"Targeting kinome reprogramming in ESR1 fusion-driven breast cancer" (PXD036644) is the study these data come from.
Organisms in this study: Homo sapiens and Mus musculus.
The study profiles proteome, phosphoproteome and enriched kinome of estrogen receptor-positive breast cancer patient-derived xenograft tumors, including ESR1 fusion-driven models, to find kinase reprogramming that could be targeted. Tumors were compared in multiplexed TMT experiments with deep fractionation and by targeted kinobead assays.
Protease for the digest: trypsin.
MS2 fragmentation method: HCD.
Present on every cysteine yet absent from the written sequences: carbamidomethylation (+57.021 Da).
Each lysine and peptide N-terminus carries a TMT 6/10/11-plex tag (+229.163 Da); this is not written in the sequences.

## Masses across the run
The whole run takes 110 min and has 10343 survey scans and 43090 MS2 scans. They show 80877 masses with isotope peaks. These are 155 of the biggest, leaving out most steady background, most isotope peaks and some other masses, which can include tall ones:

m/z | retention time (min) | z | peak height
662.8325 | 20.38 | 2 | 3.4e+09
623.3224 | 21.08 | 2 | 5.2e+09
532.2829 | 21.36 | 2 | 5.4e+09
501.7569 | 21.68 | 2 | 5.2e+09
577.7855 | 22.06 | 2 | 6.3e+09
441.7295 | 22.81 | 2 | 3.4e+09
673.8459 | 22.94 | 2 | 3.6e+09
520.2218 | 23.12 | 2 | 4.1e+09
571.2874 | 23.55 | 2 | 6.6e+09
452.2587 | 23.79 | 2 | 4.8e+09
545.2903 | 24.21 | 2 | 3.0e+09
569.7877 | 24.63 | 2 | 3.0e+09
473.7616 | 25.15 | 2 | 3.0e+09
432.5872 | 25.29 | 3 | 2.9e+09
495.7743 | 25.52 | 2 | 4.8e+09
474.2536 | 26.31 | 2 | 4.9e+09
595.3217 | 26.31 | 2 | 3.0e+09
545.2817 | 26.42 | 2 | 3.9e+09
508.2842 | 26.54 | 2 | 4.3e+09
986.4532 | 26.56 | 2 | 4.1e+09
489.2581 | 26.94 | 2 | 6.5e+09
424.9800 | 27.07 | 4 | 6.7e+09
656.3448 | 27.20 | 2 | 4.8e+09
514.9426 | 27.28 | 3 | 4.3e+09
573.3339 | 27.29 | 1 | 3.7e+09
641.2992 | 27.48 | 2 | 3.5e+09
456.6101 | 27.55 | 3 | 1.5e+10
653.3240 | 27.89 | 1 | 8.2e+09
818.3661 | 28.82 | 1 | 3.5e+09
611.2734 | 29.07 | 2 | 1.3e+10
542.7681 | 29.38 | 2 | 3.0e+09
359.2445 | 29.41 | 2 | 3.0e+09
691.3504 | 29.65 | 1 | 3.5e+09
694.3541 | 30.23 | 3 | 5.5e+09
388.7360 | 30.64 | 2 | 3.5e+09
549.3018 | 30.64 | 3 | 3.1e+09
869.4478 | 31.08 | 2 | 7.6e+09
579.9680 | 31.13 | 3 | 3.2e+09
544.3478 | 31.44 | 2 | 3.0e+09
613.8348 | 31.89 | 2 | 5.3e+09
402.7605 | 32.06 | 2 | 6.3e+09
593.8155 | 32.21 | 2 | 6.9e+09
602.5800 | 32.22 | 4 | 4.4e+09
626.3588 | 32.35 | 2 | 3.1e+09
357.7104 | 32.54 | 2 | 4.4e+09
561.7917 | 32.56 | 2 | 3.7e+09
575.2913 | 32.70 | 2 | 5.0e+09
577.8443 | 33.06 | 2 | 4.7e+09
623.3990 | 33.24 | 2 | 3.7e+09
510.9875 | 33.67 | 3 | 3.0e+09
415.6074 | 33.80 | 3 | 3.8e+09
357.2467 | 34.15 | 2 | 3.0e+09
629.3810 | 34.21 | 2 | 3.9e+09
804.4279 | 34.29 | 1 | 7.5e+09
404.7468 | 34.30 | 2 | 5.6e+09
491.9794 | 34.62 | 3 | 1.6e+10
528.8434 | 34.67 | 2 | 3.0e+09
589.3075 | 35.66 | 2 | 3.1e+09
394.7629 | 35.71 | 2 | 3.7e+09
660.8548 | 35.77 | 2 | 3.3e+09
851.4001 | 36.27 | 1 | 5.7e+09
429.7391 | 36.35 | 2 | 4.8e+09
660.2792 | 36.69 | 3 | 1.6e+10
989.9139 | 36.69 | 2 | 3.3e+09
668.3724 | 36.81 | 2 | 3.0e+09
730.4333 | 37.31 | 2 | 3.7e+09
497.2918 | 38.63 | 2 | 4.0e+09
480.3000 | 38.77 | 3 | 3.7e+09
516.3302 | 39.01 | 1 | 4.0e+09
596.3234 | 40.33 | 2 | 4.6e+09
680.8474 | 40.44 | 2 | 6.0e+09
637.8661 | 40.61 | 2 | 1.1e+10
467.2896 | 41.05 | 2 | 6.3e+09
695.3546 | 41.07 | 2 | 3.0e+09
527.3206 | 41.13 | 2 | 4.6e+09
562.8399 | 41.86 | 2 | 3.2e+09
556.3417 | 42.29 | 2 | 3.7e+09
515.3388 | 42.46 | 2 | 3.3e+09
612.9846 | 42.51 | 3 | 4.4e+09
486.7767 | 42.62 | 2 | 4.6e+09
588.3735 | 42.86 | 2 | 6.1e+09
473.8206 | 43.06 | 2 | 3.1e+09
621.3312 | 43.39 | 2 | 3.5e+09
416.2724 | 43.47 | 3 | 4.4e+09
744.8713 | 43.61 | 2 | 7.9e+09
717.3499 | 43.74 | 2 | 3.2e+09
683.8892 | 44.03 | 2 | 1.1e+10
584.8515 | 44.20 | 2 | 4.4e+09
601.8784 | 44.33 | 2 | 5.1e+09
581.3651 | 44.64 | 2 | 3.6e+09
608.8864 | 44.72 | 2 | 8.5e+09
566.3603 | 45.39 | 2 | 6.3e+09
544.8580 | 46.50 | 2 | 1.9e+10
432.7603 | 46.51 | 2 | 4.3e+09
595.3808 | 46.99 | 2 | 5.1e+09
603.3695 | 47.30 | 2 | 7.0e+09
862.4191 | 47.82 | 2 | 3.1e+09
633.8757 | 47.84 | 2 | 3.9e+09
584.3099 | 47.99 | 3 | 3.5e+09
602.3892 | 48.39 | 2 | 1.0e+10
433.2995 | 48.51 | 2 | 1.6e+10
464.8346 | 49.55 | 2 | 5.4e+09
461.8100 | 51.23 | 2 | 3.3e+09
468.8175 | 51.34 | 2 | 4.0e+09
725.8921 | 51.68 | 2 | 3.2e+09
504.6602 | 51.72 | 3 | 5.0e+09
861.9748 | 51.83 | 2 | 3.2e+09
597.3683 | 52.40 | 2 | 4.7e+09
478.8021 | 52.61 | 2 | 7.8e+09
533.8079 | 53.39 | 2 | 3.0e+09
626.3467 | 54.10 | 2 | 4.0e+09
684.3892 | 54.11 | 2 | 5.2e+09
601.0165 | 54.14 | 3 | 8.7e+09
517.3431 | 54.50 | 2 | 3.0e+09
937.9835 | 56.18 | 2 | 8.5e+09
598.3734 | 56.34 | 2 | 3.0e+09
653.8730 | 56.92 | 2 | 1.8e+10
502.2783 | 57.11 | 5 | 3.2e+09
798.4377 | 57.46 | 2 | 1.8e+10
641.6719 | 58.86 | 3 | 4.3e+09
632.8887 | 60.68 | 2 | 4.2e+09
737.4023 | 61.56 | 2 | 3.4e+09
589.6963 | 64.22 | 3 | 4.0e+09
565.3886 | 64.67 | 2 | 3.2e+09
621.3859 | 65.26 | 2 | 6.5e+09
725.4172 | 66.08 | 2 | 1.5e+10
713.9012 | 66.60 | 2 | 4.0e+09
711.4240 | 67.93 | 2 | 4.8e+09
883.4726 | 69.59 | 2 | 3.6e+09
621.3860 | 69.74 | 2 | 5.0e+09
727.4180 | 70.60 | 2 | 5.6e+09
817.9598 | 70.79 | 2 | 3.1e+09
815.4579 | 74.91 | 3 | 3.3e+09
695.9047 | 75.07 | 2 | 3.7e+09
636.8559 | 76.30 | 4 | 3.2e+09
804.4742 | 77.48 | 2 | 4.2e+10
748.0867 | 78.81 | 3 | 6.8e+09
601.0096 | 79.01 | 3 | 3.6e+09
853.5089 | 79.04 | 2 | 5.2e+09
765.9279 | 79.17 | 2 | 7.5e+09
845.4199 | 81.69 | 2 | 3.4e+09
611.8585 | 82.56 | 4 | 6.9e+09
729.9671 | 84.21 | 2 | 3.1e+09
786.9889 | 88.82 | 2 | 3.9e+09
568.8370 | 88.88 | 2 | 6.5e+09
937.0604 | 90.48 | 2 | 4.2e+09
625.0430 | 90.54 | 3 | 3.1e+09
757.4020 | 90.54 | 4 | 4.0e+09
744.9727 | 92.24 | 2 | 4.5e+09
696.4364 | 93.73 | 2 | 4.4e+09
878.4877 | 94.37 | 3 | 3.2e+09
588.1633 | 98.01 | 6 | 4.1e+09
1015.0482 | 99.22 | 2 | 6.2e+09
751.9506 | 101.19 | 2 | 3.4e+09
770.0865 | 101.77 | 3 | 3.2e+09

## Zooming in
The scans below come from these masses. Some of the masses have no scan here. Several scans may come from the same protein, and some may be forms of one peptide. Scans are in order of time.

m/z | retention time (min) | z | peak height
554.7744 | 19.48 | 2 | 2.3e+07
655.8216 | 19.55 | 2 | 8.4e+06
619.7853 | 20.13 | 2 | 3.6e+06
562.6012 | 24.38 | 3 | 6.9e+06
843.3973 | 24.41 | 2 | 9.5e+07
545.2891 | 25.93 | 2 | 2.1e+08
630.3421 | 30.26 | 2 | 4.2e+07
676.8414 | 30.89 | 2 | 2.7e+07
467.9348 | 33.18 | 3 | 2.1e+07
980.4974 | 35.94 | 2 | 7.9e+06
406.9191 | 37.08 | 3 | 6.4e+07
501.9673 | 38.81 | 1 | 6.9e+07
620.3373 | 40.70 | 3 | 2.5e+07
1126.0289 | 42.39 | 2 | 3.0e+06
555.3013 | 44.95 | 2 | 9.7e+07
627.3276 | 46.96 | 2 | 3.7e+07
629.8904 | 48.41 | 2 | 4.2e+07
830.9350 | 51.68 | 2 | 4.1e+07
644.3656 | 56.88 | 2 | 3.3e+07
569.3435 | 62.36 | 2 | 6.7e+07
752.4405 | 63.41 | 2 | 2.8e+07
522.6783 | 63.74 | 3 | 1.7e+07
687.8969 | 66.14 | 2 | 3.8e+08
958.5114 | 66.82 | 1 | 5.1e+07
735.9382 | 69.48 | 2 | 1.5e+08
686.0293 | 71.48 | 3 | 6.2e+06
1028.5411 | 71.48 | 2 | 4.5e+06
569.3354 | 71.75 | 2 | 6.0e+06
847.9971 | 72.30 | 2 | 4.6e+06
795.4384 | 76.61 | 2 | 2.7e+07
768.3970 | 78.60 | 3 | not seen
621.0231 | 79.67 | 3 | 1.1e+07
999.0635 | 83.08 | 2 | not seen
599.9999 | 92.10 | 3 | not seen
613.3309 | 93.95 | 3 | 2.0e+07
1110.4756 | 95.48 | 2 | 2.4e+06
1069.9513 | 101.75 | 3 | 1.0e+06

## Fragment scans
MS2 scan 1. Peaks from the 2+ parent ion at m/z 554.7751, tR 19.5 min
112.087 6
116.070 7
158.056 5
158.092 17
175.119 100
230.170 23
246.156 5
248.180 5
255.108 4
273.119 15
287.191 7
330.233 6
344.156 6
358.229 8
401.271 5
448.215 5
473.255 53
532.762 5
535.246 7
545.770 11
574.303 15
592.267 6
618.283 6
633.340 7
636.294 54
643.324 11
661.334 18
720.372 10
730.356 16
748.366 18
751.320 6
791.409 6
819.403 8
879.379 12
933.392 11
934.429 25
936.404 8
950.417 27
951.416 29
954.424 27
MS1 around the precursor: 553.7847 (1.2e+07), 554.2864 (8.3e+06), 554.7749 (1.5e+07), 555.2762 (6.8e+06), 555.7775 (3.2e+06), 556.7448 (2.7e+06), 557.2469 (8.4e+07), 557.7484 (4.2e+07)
Labelled peaks: y1 +R = 175.119; y4 +SAD = 448.215; y5 +S = 535.246; y6 +T = 636.294; y7 +D = 751.320; b1 +G = 287.191; b2 +A = 358.229; b3 +D = 473.255; b4 +T = 574.303; b5 +S = 661.334; b6 +S = 748.366; b7 +A = 819.403; b8 +D = 934.429; y1-NH3 = 158.092; y2-NH3 = 273.119; y3-NH3 = 344.156; y6-H2O = 618.283; b5-H2O = 643.324; b6-H2O = 730.356; a2 = 330.233; a5 = 633.340; a6 = 720.372; a7 = 791.409; precursor-H2O++ = 545.770; imm R-NH3 = 112.087; tag ion = 230.170
Assignment: GADTSSADR - almost certain, 99%
Protein: Kinesin-like protein KIF2A (KIF2A, O00139, Homo sapiens) (or a close relative)

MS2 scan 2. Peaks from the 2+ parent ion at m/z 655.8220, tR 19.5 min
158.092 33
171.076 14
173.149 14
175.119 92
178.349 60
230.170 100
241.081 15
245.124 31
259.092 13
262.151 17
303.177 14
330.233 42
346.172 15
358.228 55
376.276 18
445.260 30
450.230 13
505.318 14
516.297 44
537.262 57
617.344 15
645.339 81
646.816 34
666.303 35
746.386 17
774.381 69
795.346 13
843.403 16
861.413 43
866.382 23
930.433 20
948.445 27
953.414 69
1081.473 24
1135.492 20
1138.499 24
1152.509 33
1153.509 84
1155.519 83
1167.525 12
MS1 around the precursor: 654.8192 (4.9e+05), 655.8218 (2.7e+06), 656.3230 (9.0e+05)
Labelled peaks: y1 +R = 175.119; y2 +S = 262.151; y4 +ST = 450.230; y5 +S = 537.262; y6 +E = 666.303; y7 +E = 795.346; y8 +A = 866.382; y9 +S = 953.414; b1 +Q = 358.228; b2 +S = 445.260; b3 +A = 516.297; b4 +E = 645.339; b5 +E = 774.381; b6 +S = 861.413; b7 +S = 948.445; y1-NH3 = 158.092; y2-NH3 = 245.124; y3-NH3 = 346.172; b6-H2O = 843.403; b7-H2O = 930.433; a1 = 330.233; a4 = 617.344; a5 = 746.386; precursor-H2O++ = 646.816; internal EE-H2O = 241.081; internal EE = 259.092; tag ion = 230.170
Assignment: QSAEESSTSR - almost certain, 99%
Protein: Protein Mdm4 (MDM4, O15151, Homo sapiens)

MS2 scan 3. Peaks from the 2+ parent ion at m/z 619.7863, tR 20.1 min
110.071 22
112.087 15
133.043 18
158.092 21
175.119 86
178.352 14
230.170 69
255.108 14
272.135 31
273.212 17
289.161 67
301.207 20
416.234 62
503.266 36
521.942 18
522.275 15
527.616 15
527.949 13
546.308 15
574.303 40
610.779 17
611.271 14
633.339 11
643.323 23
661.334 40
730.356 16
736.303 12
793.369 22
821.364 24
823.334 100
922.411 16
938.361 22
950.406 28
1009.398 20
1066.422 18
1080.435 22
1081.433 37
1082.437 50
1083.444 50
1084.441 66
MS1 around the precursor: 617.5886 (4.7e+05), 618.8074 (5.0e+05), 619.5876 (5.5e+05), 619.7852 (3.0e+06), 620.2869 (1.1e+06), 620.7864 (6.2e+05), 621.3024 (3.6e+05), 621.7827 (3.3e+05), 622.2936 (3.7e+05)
Labelled peaks: y1 +R = 175.119; y2 +N = 289.161; y6 = 736.303; y7 +S = 823.334; y8 +D = 938.361; b1 +A = 301.207; b2 +D = 416.234; b3 +S = 503.266; b4 +A = 574.303; b5 +S = 661.334; b6 +C = 821.364; b7 +E = 950.406; y1-NH3 = 158.092; y2-NH3 = 272.135; b5-H2O = 643.323; a1 = 273.212; a4 = 546.308; a5 = 633.339; a6 = 793.369; a7 = 922.411; precursor-H2O++ = 610.779; precursor-NH3++ = 611.271; imm R-NH3 = 112.087; imm C(cam) = 133.043; tag ion = 230.170
Assignment: ADSASCENR - almost certain, 99%
Protein: Protein Jumonji (JARID2, Q92833, Homo sapiens)

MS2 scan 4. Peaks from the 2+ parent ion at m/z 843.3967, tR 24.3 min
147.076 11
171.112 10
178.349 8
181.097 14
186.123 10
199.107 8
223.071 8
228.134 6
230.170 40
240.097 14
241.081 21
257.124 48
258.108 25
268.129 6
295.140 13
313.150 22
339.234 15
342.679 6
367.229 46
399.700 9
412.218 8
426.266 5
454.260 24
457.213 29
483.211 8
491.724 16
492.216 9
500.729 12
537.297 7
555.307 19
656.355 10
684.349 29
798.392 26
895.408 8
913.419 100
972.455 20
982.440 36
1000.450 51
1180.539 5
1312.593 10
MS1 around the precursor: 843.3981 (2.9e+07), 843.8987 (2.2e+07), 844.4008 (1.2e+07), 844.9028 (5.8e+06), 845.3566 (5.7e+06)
Labelled peaks: y1 +Q = 147.076; b1 +H = 367.229; b2 +S = 454.260; b3 +T = 555.307; b4 +E = 684.349; b5 +N = 798.392; b6 +D = 913.419; b6++ = 457.213; b7 +S = 1000.450; b7++ = 500.729; b10 +PTN = 1312.593; y2-H2O = 257.124; y2-NH3 = 258.108; b3-H2O = 537.297; b6-H2O = 895.408; b7-H2O = 982.440; b7-H2O++ = 491.724; b7-NH3++ = 492.216; b9-H2O = 1180.539; a1 = 339.234; a2 = 426.266; a4 = 656.355; a7 = 972.455; internal PT-CO = 171.112; internal PT-H2O = 181.097; internal PT = 199.107; internal VQ = 228.134; internal PTN-H2O = 295.140; internal PTN = 313.150; internal PTNV = 412.218; tag ion = 230.170
Assignment: HSTENDSPTNVQQ - almost certain, 99%
Protein: Protein farnesyltransferase/geranylgeranyltransferase type-1 subunit alpha (FNTA, P49354, Homo sapiens)

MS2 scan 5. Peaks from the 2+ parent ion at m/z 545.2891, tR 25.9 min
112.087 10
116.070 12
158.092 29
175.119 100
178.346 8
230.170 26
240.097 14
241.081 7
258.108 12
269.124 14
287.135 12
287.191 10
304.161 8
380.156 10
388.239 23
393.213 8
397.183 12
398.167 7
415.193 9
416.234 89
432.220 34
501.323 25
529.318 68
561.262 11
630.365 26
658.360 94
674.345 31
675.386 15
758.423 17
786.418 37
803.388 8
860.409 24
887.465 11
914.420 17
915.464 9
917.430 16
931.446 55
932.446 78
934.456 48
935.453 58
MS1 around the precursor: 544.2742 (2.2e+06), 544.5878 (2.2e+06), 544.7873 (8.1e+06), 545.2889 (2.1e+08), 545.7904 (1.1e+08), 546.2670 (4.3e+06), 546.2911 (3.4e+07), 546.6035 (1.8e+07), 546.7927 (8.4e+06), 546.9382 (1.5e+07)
Labelled peaks: y1 +R = 175.119; y2 +E = 304.161; y3 +Q = 432.220; y4 +E = 561.262; y5 +I = 674.345; y6 +E = 803.388; b1 +G = 287.191; b2 +E = 416.234; b3 +I = 529.318; b4 +E = 658.360; b5 +Q = 786.418; b6 +E = 915.464; y1-NH3 = 158.092; y2-NH3 = 287.135; y3-NH3 = 415.193; a2 = 388.239; a3 = 501.323; a4 = 630.365; a5 = 758.423; a6 = 887.465; internal EQ-H2O = 240.097; internal EQ = 258.108; imm R-NH3 = 112.087; tag ion = 230.170
Assignment: GEIEQER - highly likely, 90%; GELEQER - less likely, 5%
Mass alone cannot separate the I and L versions.
Protein: Plasma membrane calcium-transporting ATPase 1 (ATP2B1, P20020, Homo sapiens) (or a close relative)

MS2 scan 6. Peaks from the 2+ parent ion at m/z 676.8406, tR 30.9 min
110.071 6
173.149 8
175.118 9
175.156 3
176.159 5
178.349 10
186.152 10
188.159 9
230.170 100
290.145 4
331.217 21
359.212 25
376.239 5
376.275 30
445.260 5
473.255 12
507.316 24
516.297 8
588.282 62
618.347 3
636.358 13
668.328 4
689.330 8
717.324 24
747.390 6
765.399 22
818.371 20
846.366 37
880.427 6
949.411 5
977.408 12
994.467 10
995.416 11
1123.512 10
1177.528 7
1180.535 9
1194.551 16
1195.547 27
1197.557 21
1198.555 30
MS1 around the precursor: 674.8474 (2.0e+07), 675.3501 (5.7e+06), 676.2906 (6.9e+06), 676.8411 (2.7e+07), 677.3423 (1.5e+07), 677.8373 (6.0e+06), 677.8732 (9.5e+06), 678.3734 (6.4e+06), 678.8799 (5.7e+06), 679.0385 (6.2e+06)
Labelled peaks: y1 +K = 376.275; y2 +M = 507.316; y3 +E = 636.358; y4 +E = 765.399; y5 +D = 880.427; y6 +N = 994.467; b1 +E = 359.212; b2 +N = 473.255; b3 +D = 588.282; b4 +E = 717.324; b5 +E = 846.366; b6 +M = 977.408; y3-H2O = 618.347; y4-H2O = 747.390; a1 = 331.217; a2 = 445.260; a4 = 689.330; a5 = 818.371; a6 = 949.411; precursor-NH3++ = 668.328; tag ion = 230.170
Assignment: ENDEEMK - almost certain, 99%
Protein: Bromodomain-containing protein 1 (BRD1, O95696, Homo sapiens)

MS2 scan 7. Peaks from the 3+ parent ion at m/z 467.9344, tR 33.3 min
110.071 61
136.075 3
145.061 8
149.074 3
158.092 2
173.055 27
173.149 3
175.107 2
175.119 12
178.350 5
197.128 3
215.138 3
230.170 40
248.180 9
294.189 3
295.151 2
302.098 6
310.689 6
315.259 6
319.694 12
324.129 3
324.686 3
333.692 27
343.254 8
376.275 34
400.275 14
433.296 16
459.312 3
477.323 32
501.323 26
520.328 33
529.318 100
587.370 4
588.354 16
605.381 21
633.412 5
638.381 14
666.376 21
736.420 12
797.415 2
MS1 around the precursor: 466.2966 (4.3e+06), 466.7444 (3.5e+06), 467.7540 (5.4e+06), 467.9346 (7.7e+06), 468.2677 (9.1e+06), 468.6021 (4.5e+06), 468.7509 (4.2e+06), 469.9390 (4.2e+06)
Labelled peaks: y1 +K = 376.275; y2 +T = 477.323; y3 +Q = 605.381; y4 +M = 736.420; b1 +I = 343.254; b2 +G = 400.275; b3 +E = 529.318; b4 +H = 666.376; b4++ = 333.692; b5 +M = 797.415; y2-H2O = 459.312; y3-H2O = 587.370; y3-NH3 = 588.354; y3-H2O++ = 294.189; b4-H2O++ = 324.686; a1 = 315.259; a3 = 501.323; a4 = 638.381; internal GEH = 324.129; imm H = 110.071; tag ion = 230.170
Assignment: IGEHMQTK - almost certain, 99%
Protein: Bromodomain-containing protein 1 (BRD1, O95696, Homo sapiens)

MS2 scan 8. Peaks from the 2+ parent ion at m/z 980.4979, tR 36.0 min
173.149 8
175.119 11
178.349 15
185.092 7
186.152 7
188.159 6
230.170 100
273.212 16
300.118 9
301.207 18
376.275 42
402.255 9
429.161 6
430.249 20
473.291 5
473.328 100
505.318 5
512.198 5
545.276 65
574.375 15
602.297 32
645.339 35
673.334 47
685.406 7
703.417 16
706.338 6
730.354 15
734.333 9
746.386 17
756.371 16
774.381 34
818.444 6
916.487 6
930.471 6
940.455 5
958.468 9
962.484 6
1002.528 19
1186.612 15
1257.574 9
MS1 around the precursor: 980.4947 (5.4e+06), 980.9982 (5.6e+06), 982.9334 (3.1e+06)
Labelled peaks: y1 +K = 376.275; y2 +P = 473.328; y3 +T = 574.375; y4 +E = 703.417; y5 +N[Deamidated] = 818.444; y7 +PS = 1002.528; y9 +PS = 1186.612; b1 +A = 301.207; b2 +E = 430.249; b3 +D = 545.276; b4 +G = 602.297; b5 +A = 673.334; b6 +T = 774.381; b8 +PS = 958.468; b11 +PSN[Deamidated] = 1257.574; y4-H2O = 685.406; b6-H2O = 756.371; b8-H2O = 940.455; a1 = 273.212; a2 = 402.255; a5 = 645.339; a6 = 746.386; a8 = 930.471; internal PS = 185.092; internal PSN[Deamidated] = 300.118; internal PSN[Deamidated]E = 429.161; tag ion = 230.170
Assignment: AEDGATPSPSN[Deamidated]ETPK - almost certain, 99%
Protein: Myristoylated alanine-rich C-kinase substrate (MARCKS, P29966, Homo sapiens)

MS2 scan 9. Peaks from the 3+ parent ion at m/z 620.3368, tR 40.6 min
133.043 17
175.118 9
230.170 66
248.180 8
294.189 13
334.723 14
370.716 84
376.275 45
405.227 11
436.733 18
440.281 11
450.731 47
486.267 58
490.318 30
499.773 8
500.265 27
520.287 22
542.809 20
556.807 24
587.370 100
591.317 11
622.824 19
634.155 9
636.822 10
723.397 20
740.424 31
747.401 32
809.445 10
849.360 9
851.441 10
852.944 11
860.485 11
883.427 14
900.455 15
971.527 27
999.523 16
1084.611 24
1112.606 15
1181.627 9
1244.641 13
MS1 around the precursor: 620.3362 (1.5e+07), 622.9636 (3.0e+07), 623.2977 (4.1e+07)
Labelled peaks: y1 +K = 376.275; y2 +N = 490.318; y3 +P = 587.370; y3++ = 294.189; y4 +C = 747.401; y5 +L = 860.485; b5 = 740.424; b5++ = 370.716; b6 +C = 900.455; b6++ = 450.731; b7 +V = 999.523; b7++ = 500.265; b8 +L = 1112.606; b8++ = 556.807; b9++ +C = 636.822; b2-NH3 = 440.281; b5-NH3 = 723.397; b6-NH3 = 883.427; a7 = 971.527; a8 = 1084.611; imm C(cam) = 133.043; tag ion = 230.170
Assignment: ARPADCVLCPNK - almost certain, 99%
Protein: Bromodomain-containing protein 1 (BRD1, O95696, Homo sapiens)

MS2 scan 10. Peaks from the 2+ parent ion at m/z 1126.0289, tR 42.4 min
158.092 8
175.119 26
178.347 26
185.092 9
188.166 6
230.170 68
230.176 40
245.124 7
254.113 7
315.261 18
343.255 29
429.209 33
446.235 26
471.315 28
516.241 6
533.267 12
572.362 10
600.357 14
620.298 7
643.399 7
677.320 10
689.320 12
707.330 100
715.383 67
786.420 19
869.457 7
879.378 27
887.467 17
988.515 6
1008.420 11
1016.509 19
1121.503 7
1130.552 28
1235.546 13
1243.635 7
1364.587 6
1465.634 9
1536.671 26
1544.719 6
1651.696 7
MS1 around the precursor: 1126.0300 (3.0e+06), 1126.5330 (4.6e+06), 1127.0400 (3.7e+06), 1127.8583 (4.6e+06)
Labelled peaks: y1 +R = 175.119; y4 +PSS = 446.235; y5 +S = 533.267; y6 +S = 620.298; y7 +S = 707.330; y9 +GD = 879.378; y10 +E = 1008.420; y11 +I = 1121.503; y12 +N = 1235.546; y13 +E = 1364.587; y14 +T = 1465.634; y15 +A = 1536.671; y16 +D = 1651.696; b1 +I = 343.255; b2 +Q = 471.315; b3 +E = 600.357; b4 +D = 715.383; b5 +A = 786.420; b6 +T = 887.467; b7 +E = 1016.509; b8 +N = 1130.552; b9 +I = 1243.635; b12 +EGD = 1544.719; y1-NH3 = 158.092; y2-NH3 = 245.124; y4-NH3 = 429.209; y5-NH3 = 516.241; y7-H2O = 689.320; b6-H2O = 869.457; a1 = 315.261; a3 = 572.362; a7 = 988.515; internal SP = 185.092; tag ion = 230.170
Assignment: IQEDATENIEGDSSSPSSR - almost certain, 99%
Protein: V-type proton ATPase 116 kDa subunit a 4 (ATP6V0A4, Q9HBG4, Homo sapiens)

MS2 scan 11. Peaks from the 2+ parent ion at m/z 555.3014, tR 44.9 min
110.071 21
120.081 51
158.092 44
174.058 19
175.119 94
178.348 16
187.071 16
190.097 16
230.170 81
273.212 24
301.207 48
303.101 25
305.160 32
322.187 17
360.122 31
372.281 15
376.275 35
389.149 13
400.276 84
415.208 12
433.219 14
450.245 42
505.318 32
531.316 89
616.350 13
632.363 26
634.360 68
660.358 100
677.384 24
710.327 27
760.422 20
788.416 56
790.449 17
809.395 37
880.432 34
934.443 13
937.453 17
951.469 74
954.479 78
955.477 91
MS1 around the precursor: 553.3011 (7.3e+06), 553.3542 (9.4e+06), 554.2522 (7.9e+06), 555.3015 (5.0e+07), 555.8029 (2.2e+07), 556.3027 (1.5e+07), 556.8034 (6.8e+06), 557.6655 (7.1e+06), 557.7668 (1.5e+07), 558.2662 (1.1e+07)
Labelled peaks: y1 +R = 175.119; y2 +F = 322.187; y3 +Q = 450.245; y5 +ME = 710.327; y6 +V = 809.395; b1 +A = 301.207; b2 +V = 400.276; b3 +M = 531.316; b4 +E = 660.358; b5 +Q = 788.416; y1-NH3 = 158.092; y2-NH3 = 305.160; y3-NH3 = 433.219; a1 = 273.212; a2 = 372.281; a4 = 632.363; a5 = 760.422; internal MEQ = 389.149; imm F = 120.081; tag ion = 230.170
Assignment: AVMEQFR - almost certain, 99%
Protein: Signal transducer and activator of transcription 6 (STAT6, P42226, Homo sapiens)

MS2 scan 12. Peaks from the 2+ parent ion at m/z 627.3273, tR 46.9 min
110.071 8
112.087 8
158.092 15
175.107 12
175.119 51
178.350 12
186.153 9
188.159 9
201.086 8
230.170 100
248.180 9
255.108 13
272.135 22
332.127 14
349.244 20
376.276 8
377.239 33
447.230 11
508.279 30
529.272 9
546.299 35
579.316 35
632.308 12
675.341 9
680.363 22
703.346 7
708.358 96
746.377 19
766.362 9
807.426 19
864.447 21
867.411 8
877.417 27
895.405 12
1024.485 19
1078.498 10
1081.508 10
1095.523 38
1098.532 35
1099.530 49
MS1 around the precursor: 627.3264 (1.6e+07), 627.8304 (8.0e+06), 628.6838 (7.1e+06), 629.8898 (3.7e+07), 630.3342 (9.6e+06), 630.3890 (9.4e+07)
Labelled peaks: y1 +R = 175.119; y4 +GTN = 447.230; y5 +V = 546.299; y6 +E = 675.341; y7 +A = 746.377; y8 +M = 877.417; b1 +F = 377.239; b2 +M = 508.279; b3 +A = 579.316; b4 +E = 708.358; b5 +V = 807.426; b6 +G = 864.447; y1-NH3 = 158.092; y2-NH3 = 272.135; y5-NH3 = 529.272; a1 = 349.244; a4 = 680.363; internal AE = 201.086; internal MAE = 332.127; imm R-NH3 = 112.087; tag ion = 230.170
Assignment: FMAEVGTNR - almost certain, 99%
Protein: Signal transducer and activator of transcription 6 (STAT6, P42226, Homo sapiens)

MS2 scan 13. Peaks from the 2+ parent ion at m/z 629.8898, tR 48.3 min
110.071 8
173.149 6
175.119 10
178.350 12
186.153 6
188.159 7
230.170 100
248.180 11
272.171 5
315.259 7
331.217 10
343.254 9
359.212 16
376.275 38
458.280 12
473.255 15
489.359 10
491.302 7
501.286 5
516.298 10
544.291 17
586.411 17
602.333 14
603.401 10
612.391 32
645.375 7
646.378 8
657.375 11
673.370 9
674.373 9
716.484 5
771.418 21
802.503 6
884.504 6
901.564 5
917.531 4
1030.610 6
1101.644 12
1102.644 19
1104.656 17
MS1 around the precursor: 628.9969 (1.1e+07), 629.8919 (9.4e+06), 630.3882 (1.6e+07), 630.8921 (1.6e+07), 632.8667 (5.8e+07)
Labelled peaks: y1 +K = 376.275; y2 +I = 489.359; y3 +P = 586.411; b1 +L = 343.254; b2 +D = 458.280; b4 +SG = 602.333; b5 +A = 673.370; a1 = 315.259; a5 = 645.375; tag ion = 230.170
Assignment: LDSGAPIK - almost certain, 99%
Protein: ATP synthase F(1) complex subunit beta, mitochondrial (ATP5F1B, P06576, Homo sapiens)

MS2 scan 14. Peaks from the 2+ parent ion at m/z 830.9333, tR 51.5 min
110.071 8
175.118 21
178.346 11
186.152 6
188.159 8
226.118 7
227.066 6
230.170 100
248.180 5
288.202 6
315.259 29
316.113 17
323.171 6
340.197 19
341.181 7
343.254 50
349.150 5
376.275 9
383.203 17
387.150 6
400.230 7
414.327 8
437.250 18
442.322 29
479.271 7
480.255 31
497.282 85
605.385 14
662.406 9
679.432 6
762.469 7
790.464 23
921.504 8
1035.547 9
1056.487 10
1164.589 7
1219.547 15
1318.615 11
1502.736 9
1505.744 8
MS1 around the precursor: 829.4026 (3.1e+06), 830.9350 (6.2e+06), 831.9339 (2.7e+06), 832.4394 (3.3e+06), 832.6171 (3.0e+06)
Labelled peaks: y1 +R = 175.118; y4 +PGA = 400.230; y5 +P = 497.282; y10 = 1056.487; y11 +Y = 1219.547; y12 +V = 1318.615; b1 +L = 343.254; b2 +V = 442.322; b3 +Y = 605.385; b4 +G = 662.406; b5 +Q = 790.464; b6 +M = 921.504; b7 +N = 1035.547; b8 +E = 1164.589; y4-NH3 = 383.203; y5-NH3 = 480.255; a1 = 315.259; a2 = 414.327; a5 = 762.469; internal PGA = 226.118; internal PPGA = 323.171; internal YGQ = 349.150; tag ion = 230.170
Assignment: LVYGQMNEPPGAR - almost certain, 99%
Protein: ATP synthase F(1) complex subunit beta, mitochondrial (ATP5F1B, P06576, Homo sapiens)

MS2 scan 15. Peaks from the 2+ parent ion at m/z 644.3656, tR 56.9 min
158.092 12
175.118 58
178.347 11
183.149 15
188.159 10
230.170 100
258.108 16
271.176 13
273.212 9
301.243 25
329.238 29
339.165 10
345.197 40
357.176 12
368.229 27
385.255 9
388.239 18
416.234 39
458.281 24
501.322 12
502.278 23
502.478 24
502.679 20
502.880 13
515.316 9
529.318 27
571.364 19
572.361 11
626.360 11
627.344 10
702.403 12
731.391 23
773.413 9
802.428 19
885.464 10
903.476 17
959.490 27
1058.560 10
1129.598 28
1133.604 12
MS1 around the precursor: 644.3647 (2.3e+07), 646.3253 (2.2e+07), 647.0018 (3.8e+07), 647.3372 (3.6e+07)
Labelled peaks: y1 +R = 175.118; y3 +PL = 385.255; y7 = 773.413; y8 +W = 959.490; b1 +V = 329.238; b2 +W = 515.316; b4 +ES = 731.391; b5 +A = 802.428; b6 +T = 903.476; y1-NH3 = 158.092; y2-NH3 = 271.176; y3-NH3 = 368.229; y6-NH3 = 627.344; b6-H2O = 885.464; a1 = 301.243; internal SATP = 357.176; tag ion = 230.170
Assignment: VWESATPLR - almost certain, 99%
Protein: Matrix metalloproteinase-14 (MMP14, P50281, Homo sapiens)

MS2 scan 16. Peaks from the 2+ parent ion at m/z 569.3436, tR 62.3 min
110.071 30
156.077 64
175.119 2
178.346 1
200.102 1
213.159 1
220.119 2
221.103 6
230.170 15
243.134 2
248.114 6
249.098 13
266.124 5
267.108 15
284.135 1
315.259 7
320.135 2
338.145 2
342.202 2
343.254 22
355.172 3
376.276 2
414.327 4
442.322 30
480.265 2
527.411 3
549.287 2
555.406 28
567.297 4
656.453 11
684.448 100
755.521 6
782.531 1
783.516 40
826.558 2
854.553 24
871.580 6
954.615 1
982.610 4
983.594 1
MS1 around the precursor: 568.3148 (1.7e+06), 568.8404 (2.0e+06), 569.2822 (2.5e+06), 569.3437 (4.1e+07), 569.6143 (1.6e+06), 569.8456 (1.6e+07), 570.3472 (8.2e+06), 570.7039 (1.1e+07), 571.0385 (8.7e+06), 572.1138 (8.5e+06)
Labelled peaks: y1 +H = 156.077; y2 +Q = 284.135; y3 +A = 355.172; b1 +L = 343.254; b2 +V = 442.322; b3 +L = 555.406; b4 +E = 684.448; b5 +V = 783.516; b6 +A = 854.553; b7 +Q = 982.610; y2-H2O = 266.124; y2-NH3 = 267.108; y3-NH3 = 338.145; a1 = 315.259; a2 = 414.327; a3 = 527.411; a4 = 656.453; a5 = 755.521; a6 = 826.558; a7 = 954.615; internal AQ = 200.102; internal VL = 213.159; internal LE = 243.134; internal VLE = 342.202; imm H = 110.071; tag ion = 230.170
Assignment: LVLEVAQH - almost certain, 99%
Protein: ATP synthase F(1) complex subunit beta, mitochondrial (ATP5F1B, P06576, Homo sapiens)

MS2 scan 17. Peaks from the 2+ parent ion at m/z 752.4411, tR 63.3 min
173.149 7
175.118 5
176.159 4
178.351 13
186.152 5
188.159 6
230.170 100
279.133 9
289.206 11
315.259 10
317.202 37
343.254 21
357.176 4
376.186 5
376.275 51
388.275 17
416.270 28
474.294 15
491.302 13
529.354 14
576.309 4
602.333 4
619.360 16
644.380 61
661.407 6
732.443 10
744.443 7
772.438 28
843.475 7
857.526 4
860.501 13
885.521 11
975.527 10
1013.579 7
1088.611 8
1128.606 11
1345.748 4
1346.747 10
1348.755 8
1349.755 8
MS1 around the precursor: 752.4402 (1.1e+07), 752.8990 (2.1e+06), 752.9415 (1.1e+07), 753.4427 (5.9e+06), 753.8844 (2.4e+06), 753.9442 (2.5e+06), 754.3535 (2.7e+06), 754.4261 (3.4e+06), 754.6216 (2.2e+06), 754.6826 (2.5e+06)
Labelled peaks: y1 +K = 376.275; y2 +D = 491.302; y3 +Q = 619.360; y4 +L = 732.443; y5 +Q = 860.501; y6 +D = 975.527; y7 +L = 1088.611; b1 +S = 317.202; b2 +V = 416.270; b3 +L = 529.354; b4 +D = 644.380; b5 +Q = 772.438; b6 +L = 885.521; b7 +Q = 1013.579; b8 +D = 1128.606; y3-NH3 = 602.333; y5-NH3 = 843.475; a1 = 289.206; a2 = 388.275; a5 = 744.443; a6 = 857.526; internal LDQ = 357.176; tag ion = 230.170
Assignment: SVLDQLQDK - almost certain, 99%
Protein: Bromodomain-containing protein 1 (BRD1, O95696, Homo sapiens)

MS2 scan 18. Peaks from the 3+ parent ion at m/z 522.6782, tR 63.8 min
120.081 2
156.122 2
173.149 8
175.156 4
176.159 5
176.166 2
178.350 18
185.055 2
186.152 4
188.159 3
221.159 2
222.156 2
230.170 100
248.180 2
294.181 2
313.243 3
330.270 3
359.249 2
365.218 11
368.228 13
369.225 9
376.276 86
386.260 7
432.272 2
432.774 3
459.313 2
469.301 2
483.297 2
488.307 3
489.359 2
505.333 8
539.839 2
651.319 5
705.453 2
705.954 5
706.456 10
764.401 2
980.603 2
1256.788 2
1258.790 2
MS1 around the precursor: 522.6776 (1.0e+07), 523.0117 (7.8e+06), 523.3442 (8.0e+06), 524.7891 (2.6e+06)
Labelled peaks: y1 +K = 376.276; y2 +L = 489.359; b3++ +KFE = 432.272; y1-NH3 = 359.249; imm F = 120.081; tag ion = 230.170
Assignment: KFETLLK - highly likely, 90%
Protein: tRNA (cytosine(72)-C(5))-methyltransferase NSUN6 (NSUN6, Q8TEA1, Homo sapiens)

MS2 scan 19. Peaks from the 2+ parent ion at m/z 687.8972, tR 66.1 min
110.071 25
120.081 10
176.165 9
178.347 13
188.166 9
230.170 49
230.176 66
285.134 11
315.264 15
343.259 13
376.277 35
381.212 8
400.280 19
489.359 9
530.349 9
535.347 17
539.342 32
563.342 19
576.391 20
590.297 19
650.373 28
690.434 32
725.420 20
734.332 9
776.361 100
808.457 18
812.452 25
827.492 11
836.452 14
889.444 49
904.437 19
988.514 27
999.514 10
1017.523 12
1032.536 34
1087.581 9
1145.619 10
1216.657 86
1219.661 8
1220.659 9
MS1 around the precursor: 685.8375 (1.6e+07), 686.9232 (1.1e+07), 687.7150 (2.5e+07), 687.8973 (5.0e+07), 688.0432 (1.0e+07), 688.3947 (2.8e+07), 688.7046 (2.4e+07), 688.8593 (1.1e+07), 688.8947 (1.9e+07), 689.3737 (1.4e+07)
Labelled peaks: y1 +K = 376.277; y2 +Y = 539.342; y3 +W = 725.420; y4 +S = 812.452; y6 +GY = 1032.536; b1 +I = 343.259; b2 +G = 400.280; b3 +Y = 563.342; b4 +S = 650.373; b5 +W = 836.452; b6 +Y = 999.514; a1 = 315.264; a3 = 535.347; a5 = 808.457; tag ion = 230.170
Assignment: IGYSWYK - highly likely, 90%
Protein: Cell adhesion molecule CEACAM6 (CEACAM6, P40199, Homo sapiens)
Probably co-isolated: TGSDADLVVFHNSLK (3+, m/z 687.72): y2 = 489.359; y3 = 576.391; b4 = 590.297; y4 = 690.434; b6 = 776.361; y5 = 827.492; b7 = 889.444; b8 = 988.514; b9 = 1087.581

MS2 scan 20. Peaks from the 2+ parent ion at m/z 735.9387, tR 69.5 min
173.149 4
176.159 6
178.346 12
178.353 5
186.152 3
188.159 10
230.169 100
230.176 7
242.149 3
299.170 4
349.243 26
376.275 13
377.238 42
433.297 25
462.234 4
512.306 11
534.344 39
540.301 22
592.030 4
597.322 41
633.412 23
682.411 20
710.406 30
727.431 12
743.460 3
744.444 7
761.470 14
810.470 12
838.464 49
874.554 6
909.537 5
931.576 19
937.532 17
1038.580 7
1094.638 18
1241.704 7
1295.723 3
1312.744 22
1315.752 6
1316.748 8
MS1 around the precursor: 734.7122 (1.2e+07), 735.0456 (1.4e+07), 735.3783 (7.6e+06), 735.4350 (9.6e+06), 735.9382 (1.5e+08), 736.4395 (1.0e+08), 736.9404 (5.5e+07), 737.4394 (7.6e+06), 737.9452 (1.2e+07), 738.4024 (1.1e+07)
Labelled peaks: y1 +K = 376.275; y2 +G = 433.297; y3 +T = 534.344; y4 +V = 633.412; y5 +Q = 761.470; y6 +L = 874.554; y7 +G = 931.576; y8 +Y = 1094.638; b1 +F = 377.238; b2 +Y = 540.301; b3 +G = 597.322; b4 +L = 710.406; b5 +Q = 838.464; b6 +V = 937.532; b7 +T = 1038.580; y5-H2O = 743.460; y5-NH3 = 744.444; a1 = 349.243; a2 = 512.306; a4 = 682.411; a5 = 810.470; a6 = 909.537; precursor-NH3++ = 727.431; internal LQ = 242.149; internal GLQ = 299.170; internal YGLQ = 462.234; tag ion = 230.169
Assignment: FYGLQVTGK - almost certain, 99%
Protein: Matrix metalloproteinase-14 (MMP14, P50281, Homo sapiens)

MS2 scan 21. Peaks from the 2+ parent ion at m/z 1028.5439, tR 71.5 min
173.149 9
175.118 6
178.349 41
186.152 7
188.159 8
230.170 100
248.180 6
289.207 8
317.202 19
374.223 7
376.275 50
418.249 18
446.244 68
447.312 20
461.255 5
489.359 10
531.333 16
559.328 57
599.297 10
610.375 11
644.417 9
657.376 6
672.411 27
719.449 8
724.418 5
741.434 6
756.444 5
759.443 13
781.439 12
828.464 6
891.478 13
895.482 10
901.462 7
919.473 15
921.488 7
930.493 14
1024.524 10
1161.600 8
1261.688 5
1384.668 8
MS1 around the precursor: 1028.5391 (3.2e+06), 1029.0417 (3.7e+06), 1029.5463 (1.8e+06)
Labelled peaks: y1 +K = 376.275; y2 +A = 447.312; y3 +Y = 610.375; y4 +N = 724.418; y5 +G = 781.439; y6 +N = 895.482; y7 +E = 1024.524; y10 +SCI = 1384.668; b1 +S = 317.202; b2 +E = 446.244; b3 +L = 559.328; b4 +I = 672.411; b5 +S = 759.443; b6 +C = 919.473; b8 +IE = 1161.600; b5-H2O = 741.434; b6-H2O = 901.462; a1 = 289.207; a2 = 418.249; a3 = 531.333; a4 = 644.417; a6 = 891.478; tag ion = 230.170
Assignment: SELISCIENGNYAK - almost certain, 99%
Protein: Bromodomain-containing protein 1 (BRD1, O95696, Homo sapiens)

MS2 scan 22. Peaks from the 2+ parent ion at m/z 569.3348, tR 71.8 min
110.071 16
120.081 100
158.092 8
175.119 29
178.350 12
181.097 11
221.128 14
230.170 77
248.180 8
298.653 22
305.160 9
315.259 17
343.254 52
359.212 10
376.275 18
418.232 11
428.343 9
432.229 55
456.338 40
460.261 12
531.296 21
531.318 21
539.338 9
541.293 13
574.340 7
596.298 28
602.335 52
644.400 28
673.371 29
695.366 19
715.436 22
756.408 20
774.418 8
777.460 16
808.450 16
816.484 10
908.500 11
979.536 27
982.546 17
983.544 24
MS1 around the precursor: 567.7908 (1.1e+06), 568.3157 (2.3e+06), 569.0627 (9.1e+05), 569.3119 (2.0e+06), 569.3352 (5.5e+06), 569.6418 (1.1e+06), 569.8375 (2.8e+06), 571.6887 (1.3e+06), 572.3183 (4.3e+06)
Labelled peaks: y1 +R = 175.119; y7 = 777.460; b2 +MG = 418.232; b3 +I = 531.318; b4 +I = 644.400; b5 +A = 715.436; b6 +T = 816.484; y1-NH3 = 158.092; y2-NH3 = 305.160; imm F = 120.081; tag ion = 230.170
Assignment: MGIIATFR - almost certain, 99%
Protein: Rapamycin-insensitive companion of mTOR (RICTOR, Q6R327, Homo sapiens)

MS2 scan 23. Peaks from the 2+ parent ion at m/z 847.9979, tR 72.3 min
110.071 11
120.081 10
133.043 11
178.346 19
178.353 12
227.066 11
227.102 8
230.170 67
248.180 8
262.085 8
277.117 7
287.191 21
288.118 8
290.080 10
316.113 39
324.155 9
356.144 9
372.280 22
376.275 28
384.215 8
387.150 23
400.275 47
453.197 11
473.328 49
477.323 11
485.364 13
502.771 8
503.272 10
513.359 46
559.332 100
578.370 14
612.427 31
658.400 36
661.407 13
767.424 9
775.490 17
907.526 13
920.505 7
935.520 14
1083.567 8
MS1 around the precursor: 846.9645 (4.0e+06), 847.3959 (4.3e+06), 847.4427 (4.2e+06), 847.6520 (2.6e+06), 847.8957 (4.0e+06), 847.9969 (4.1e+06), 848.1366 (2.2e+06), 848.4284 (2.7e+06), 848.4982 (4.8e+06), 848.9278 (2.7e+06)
Labelled peaks: y1 +K = 376.275; y2 +P = 473.328; y4 +TS = 661.407; y6 +CV = 920.505; y7 +Y = 1083.567; b1 +G = 287.191; b2 +L = 400.275; b3 +I = 513.359; b4 +V = 612.427; b5 +Y = 775.490; b6 +C = 935.520; a2 = 372.280; a3 = 485.364; a6 = 907.526; imm C(cam) = 133.043; tag ion = 230.170
Assignment: GLIVYCVTSPK - almost certain, 99%
Protein: Rap guanine nucleotide exchange factor 6 (RAPGEF6, Q8TEU7, Homo sapiens)

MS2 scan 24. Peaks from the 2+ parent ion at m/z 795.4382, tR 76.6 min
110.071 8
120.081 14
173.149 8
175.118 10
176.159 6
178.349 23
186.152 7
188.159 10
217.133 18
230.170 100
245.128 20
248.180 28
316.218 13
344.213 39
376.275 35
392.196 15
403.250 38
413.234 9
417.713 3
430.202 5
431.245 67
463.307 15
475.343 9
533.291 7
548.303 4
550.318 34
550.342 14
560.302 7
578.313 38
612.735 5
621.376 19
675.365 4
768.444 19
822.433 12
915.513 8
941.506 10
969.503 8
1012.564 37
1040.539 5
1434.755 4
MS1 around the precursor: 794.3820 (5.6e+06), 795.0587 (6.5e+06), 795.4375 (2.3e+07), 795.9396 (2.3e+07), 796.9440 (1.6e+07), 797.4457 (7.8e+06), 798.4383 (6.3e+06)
Labelled peaks: y1 +K = 376.275; y2 +S = 463.307; y3 +S = 550.342; y4 +A = 621.376; y5 +F = 768.444; y6 +F = 915.513; y7 +P = 1012.564; b1 +N = 344.213; b2 +S = 431.245; b3 +F = 578.313; b4 +P = 675.365; b5 +F = 822.433; b6 +F = 969.503; b7 +A = 1040.539; b2-H2O = 413.234; b3-H2O = 560.302; a1 = 316.218; a2 = 403.250; a3 = 550.318; a6 = 941.506; internal FP-CO = 217.133; internal FP = 245.128; internal FPF = 392.196; imm F = 120.081; tag ion = 230.170
Assignment: NSFPFFASSK - almost certain, 99%
Protein: Rapamycin-insensitive companion of mTOR (RICTOR, Q6R327, Homo sapiens)

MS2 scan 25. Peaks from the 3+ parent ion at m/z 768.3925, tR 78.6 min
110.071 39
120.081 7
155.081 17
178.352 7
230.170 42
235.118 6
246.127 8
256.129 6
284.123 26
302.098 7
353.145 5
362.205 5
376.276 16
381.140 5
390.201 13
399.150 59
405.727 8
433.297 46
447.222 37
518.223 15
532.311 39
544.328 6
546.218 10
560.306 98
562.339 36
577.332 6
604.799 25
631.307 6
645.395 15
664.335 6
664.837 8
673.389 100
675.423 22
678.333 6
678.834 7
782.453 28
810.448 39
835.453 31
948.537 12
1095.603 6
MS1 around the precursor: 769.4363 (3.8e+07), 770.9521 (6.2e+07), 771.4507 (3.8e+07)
Labelled peaks: y1 +K = 376.276; y2 +G = 433.297; y3 +E = 562.339; y4 +L = 675.423; y5 +C = 835.453; y6 +L = 948.537; y7 +F = 1095.603; b1 +C = 390.201; b2 +G = 447.222; b3 +I = 560.306; b4 +L = 673.389; b5 +H = 810.448; b5++ = 405.727; b9++ = 604.799; b10++ +F = 678.333; y3-H2O = 544.328; a1 = 362.205; a3 = 532.311; a4 = 645.395; a5 = 782.453; internal PG = 155.081; internal HP = 235.118; internal PGE = 284.123; internal GED = 302.098; internal PGED = 399.150; internal PGEDF = 546.218; imm H = 110.071; imm F = 120.081; tag ion = 230.170; b10++ isotope = 678.834
Assignment: CGILHPGEDFLCLEGK - about even, 45%; CGIIHPGEDFLCLEGK - about even, 45%
Mass alone cannot separate the I and L versions.
Protein: Plasma membrane calcium-transporting ATPase 1 (ATP2B1, P20020, Homo sapiens) (or a close relative)

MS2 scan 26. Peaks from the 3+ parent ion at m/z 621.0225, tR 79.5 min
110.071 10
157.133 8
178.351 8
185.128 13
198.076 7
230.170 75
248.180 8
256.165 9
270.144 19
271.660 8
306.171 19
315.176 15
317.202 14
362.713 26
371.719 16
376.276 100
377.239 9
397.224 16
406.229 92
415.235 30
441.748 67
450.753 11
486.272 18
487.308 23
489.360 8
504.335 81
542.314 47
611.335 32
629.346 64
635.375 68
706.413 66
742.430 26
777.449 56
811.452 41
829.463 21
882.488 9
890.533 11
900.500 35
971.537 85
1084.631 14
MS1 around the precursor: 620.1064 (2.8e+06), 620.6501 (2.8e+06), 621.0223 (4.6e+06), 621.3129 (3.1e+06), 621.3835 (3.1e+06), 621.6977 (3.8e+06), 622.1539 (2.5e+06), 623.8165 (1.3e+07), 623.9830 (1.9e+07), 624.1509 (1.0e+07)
Labelled peaks: y1 +K = 376.276; y2 +Q = 504.335; y3 +M = 635.375; y4 +A = 706.413; y5 +A = 777.449; y6 +I = 890.533; b1 +S = 317.202; b3 +PQ = 542.314; b4 +S = 629.346; b5 +L = 742.430; b6 +S = 829.463; b7 +A = 900.500; b8 +A = 971.537; b9 +I = 1084.631; y2-NH3 = 487.308; b4-H2O = 611.335; b6-H2O = 811.452; b7-H2O = 882.488; internal AI-CO = 157.133; internal AI = 185.128; internal AAI = 256.165; tag ion = 230.170
Assignment: SPQSLSAAIAAMQK - almost certain, 99%
Protein: Matrix metalloproteinase-14 (MMP14, P50281, Homo sapiens)

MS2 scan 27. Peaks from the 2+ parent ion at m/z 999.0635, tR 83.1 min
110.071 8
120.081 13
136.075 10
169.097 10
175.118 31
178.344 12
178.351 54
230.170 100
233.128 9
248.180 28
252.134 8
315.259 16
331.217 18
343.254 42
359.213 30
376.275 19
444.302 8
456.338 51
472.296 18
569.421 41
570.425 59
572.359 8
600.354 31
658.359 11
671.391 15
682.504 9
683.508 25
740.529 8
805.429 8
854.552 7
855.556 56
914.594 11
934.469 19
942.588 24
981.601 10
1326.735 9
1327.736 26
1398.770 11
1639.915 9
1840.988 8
Labelled peaks: y1 +R = 175.118; y13 = 1326.735; b1 +E = 359.213; b2 +L = 472.296; b3 +Q = 600.354; b4 +A = 671.391; a1 = 331.217; a2 = 444.302; a3 = 572.359; tag ion = 230.170
Assignment: ELQAPATVQSLGLLGDR - highly likely, 90%
Protein: Serine/threonine-protein kinase MRCK gamma (CDC42BPG, Q6DT37, Homo sapiens)

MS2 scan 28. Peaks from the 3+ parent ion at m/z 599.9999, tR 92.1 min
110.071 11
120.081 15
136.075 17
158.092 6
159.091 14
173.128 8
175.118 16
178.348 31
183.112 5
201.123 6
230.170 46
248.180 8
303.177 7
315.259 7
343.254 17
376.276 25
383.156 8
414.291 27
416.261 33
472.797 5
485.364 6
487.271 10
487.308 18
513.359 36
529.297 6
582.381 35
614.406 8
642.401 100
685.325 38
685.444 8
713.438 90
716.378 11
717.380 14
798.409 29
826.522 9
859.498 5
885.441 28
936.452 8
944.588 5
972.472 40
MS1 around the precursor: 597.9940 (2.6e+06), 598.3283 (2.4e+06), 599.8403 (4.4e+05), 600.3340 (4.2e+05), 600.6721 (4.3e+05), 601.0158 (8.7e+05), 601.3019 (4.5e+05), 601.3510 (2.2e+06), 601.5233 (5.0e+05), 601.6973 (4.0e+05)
Labelled peaks: y1 +R = 175.118; y3 +AG = 303.177; y4 +L = 416.261; y7 +D[Dehydrated]GD = 685.325; y8 +L = 798.409; y9 +S = 885.441; y10 +S = 972.472; b1 +L = 343.254; b2 +A = 414.291; b3 +V = 513.359; b4 +E = 642.401; b5 +A = 713.438; b6 +L = 826.522; y1-NH3 = 158.092; a1 = 315.259; a3 = 485.364; a4 = 614.406; a5 = 685.444; internal LS-CO = 173.128; internal LS-H2O = 183.112; internal LS = 201.123; internal LD[Dehydrated]GD = 383.156; tag ion = 230.170
Assignment: LAVEALSSLD[Dehydrated]GDLAGR - about even, 45%; LAVEALSSLDGD[Dehydrated]LAGR - about even, 45%
These differ only in where the modification sits.
Protein: Creatine kinase B-type (CKB, P12277, Homo sapiens)

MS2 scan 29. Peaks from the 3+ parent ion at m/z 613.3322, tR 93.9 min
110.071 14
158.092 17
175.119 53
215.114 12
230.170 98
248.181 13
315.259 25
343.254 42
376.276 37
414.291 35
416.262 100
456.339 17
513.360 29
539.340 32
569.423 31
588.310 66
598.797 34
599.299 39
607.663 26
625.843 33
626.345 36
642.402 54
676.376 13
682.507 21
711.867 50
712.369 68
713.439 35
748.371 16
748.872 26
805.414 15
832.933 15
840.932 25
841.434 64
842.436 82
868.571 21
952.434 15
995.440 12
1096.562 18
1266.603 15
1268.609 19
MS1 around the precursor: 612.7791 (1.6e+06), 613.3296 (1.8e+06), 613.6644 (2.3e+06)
Labelled peaks: y1 +R = 175.119; y4 +LAG = 416.262; y6 +GD = 588.310; y12++ = 598.797; y15++ +AVE = 748.371; b1 +L = 343.254; b2 +A = 414.291; b3 +V = 513.360; b4 +E = 642.402; b5 +A = 713.439; y1-NH3 = 158.092; y2-NH3 = 215.114; y10-NH3 = 995.440; a1 = 315.259; precursor-NH3+++ = 607.663; tag ion = 230.170; y12++ isotope = 599.299; y15++ isotope = 748.872
Assignment: LAVEALSSLDGDLAGR plus a sodium ion in place of a proton (+21.982 Da), site not determined - highly likely, 90%
Protein: Creatine kinase B-type (CKB, P12277, Homo sapiens)

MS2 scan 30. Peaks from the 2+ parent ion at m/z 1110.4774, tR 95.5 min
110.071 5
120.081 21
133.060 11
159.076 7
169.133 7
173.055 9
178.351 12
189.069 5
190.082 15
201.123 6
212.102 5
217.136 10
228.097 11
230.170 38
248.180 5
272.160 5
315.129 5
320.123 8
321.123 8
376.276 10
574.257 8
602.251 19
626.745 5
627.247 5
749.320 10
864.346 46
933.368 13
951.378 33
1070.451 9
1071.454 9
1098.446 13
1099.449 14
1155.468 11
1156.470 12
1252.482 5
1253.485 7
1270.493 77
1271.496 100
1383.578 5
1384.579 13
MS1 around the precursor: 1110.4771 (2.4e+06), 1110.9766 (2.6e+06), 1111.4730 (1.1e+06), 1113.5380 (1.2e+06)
Labelled peaks: no assignments
Assignment: none found

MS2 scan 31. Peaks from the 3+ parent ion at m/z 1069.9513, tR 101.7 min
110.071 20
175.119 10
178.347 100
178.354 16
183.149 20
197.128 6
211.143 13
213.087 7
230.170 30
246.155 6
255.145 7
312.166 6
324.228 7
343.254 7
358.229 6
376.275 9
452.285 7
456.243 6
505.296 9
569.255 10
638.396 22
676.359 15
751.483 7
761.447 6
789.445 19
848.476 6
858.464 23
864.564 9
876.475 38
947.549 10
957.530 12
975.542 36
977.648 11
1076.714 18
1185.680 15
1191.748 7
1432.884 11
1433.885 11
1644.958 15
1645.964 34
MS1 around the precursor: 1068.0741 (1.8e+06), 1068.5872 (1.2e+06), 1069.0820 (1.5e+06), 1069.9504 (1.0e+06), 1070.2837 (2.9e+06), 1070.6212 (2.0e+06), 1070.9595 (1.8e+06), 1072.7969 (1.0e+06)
Labelled peaks: y1 +R = 175.119; y6 = 638.396; y7 +I = 751.483; y8 +L = 864.564; y9 +L = 977.648; y10 +V = 1076.714; y11 +D = 1191.748; y13 +LQ = 1432.884; y15 +PD = 1644.958; b1 +Q = 358.229; b2 +F = 505.296; b4 +NG = 676.359; b5 +L = 789.445; b6 +S = 876.475; b7 +V = 975.542; b9 +PI = 1185.680; y2-NH3 = 255.145; y3-NH3 = 312.166; b6-H2O = 858.464; b7-H2O = 957.530; a5 = 761.447; a6 = 848.476; a7 = 947.549; internal PI-CO = 183.149; internal VP = 197.128; internal PI = 211.143; internal PD = 213.087; internal PIL = 324.228; internal PILQ = 452.285; internal LQDV = 456.243; internal PDLQD = 569.255; imm H = 110.071; tag ion = 230.170; y13 isotope = 1433.885
Assignment: QFNGLSVPILQHPDLQDVLLIPVIGPR - almost certain, 99%
Protein: tRNA (cytosine(72)-C(5))-methyltransferase NSUN6 (NSUN6, Q8TEA1, Homo sapiens)

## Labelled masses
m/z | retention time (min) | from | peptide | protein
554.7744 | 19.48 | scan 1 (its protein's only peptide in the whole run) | GADTSSADR | KIF2A (or a close relative) (rests on one peptide)
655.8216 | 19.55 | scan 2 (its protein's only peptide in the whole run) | QSAEESSTSR | MDM4 (rests on one peptide)
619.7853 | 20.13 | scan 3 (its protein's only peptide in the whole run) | ADSASCENR | JARID2 (rests on one peptide)
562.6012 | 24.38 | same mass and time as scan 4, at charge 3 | HSTENDSPTNVQQ | FNTA
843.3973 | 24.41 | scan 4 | HSTENDSPTNVQQ | FNTA
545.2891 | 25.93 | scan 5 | GEIEQER | ATP2B1 (or a close relative)
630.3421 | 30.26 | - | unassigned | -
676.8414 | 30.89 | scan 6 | ENDEEMK | BRD1
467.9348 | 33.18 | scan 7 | IGEHMQTK | BRD1
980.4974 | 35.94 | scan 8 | AEDGATPSPSN[Deamidated]ETPK | MARCKS
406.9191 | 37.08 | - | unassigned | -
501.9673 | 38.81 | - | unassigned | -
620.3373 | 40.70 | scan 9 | ARPADCVLCPNK | BRD1
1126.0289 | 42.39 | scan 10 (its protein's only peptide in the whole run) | IQEDATENIEGDSSSPSSR | ATP6V0A4 (rests on one peptide)
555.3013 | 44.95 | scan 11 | AVMEQFR | STAT6
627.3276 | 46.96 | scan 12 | FMAEVGTNR | STAT6
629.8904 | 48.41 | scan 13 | LDSGAPIK | ATP5F1B
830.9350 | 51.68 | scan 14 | LVYGQMNEPPGAR | ATP5F1B
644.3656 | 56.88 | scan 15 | VWESATPLR | MMP14
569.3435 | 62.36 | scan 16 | LVLEVAQH | ATP5F1B
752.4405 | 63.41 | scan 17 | SVLDQLQDK | BRD1
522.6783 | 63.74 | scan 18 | KFETLLK | NSUN6
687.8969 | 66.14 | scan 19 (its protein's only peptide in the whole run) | IGYSWYK | CEACAM6 (rests on one peptide)
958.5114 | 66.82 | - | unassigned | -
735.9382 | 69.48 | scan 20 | FYGLQVTGK | MMP14
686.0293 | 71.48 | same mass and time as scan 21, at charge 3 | SELISCIENGNYAK | BRD1
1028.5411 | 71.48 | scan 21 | SELISCIENGNYAK | BRD1
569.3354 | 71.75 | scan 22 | MGIIATFR | RICTOR
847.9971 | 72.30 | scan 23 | GLIVYCVTSPK | RAPGEF6
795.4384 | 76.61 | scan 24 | NSFPFFASSK | RICTOR
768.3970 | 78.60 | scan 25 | CGILHPGEDFLCLEGK (I or L uncertain) | ATP2B1 (or a close relative)
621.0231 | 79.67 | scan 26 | SPQSLSAAIAAMQK | MMP14
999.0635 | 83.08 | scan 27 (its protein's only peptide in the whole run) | ELQAPATVQSLGLLGDR | CDC42BPG (rests on one peptide)
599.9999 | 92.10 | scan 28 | LAVEALSSLD[Dehydrated]GDLAGR (site uncertain) | CKB
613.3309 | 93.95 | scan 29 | LAVEALSSLDGDLAGR, carrying a sodium ion in place of a proton (+21.982 Da) at an undetermined site | CKB
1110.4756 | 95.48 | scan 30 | unassigned | -
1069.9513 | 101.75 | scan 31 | QFNGLSVPILQHPDLQDVLLIPVIGPR | NSUN6

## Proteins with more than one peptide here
- Scans 5 and 25: 2 peptides of Plasma membrane calcium-transporting ATPase 1 (ATP2B1, P20020, Homo sapiens). These scans cover residues 722-737 and 748-754 of its 1220 residues. Each could also come from a close relative.
- Scans 6, 7, 9, 17 and 21: 5 peptides of Bromodomain-containing protein 1 (BRD1, O95696, Homo sapiens). These scans cover residues 266-277, 510-516, 573-581, 890-903 and 974-981 of its 1058 residues.
- Scans 11 and 12: 2 peptides of Signal transducer and activator of transcription 6 (STAT6, P42226, Homo sapiens). These scans cover residues 109-115 and 459-467 of its 847 residues.
- Scans 13, 14 and 16: 3 peptides of ATP synthase F(1) complex subunit beta, mitochondrial (ATP5F1B, P06576, Homo sapiens). These scans cover residues 95-102, 126-133 and 267-279 of its 529 residues.
- Scans 15, 20 and 26: 3 peptides of Matrix metalloproteinase-14 (MMP14, P50281, Homo sapiens). These scans cover residues 57-79 and 150-158 of its 582 residues.
- Scans 18 and 31: 2 peptides of tRNA (cytosine(72)-C(5))-methyltransferase NSUN6 (NSUN6, Q8TEA1, Homo sapiens). These scans cover residues 38-44 and 78-104 of its 469 residues.
- Scans 22 and 24: 2 peptides of Rapamycin-insensitive companion of mTOR (RICTOR, Q6R327, Homo sapiens). These scans cover residues 286-293 and 1083-1092 of its 1708 residues.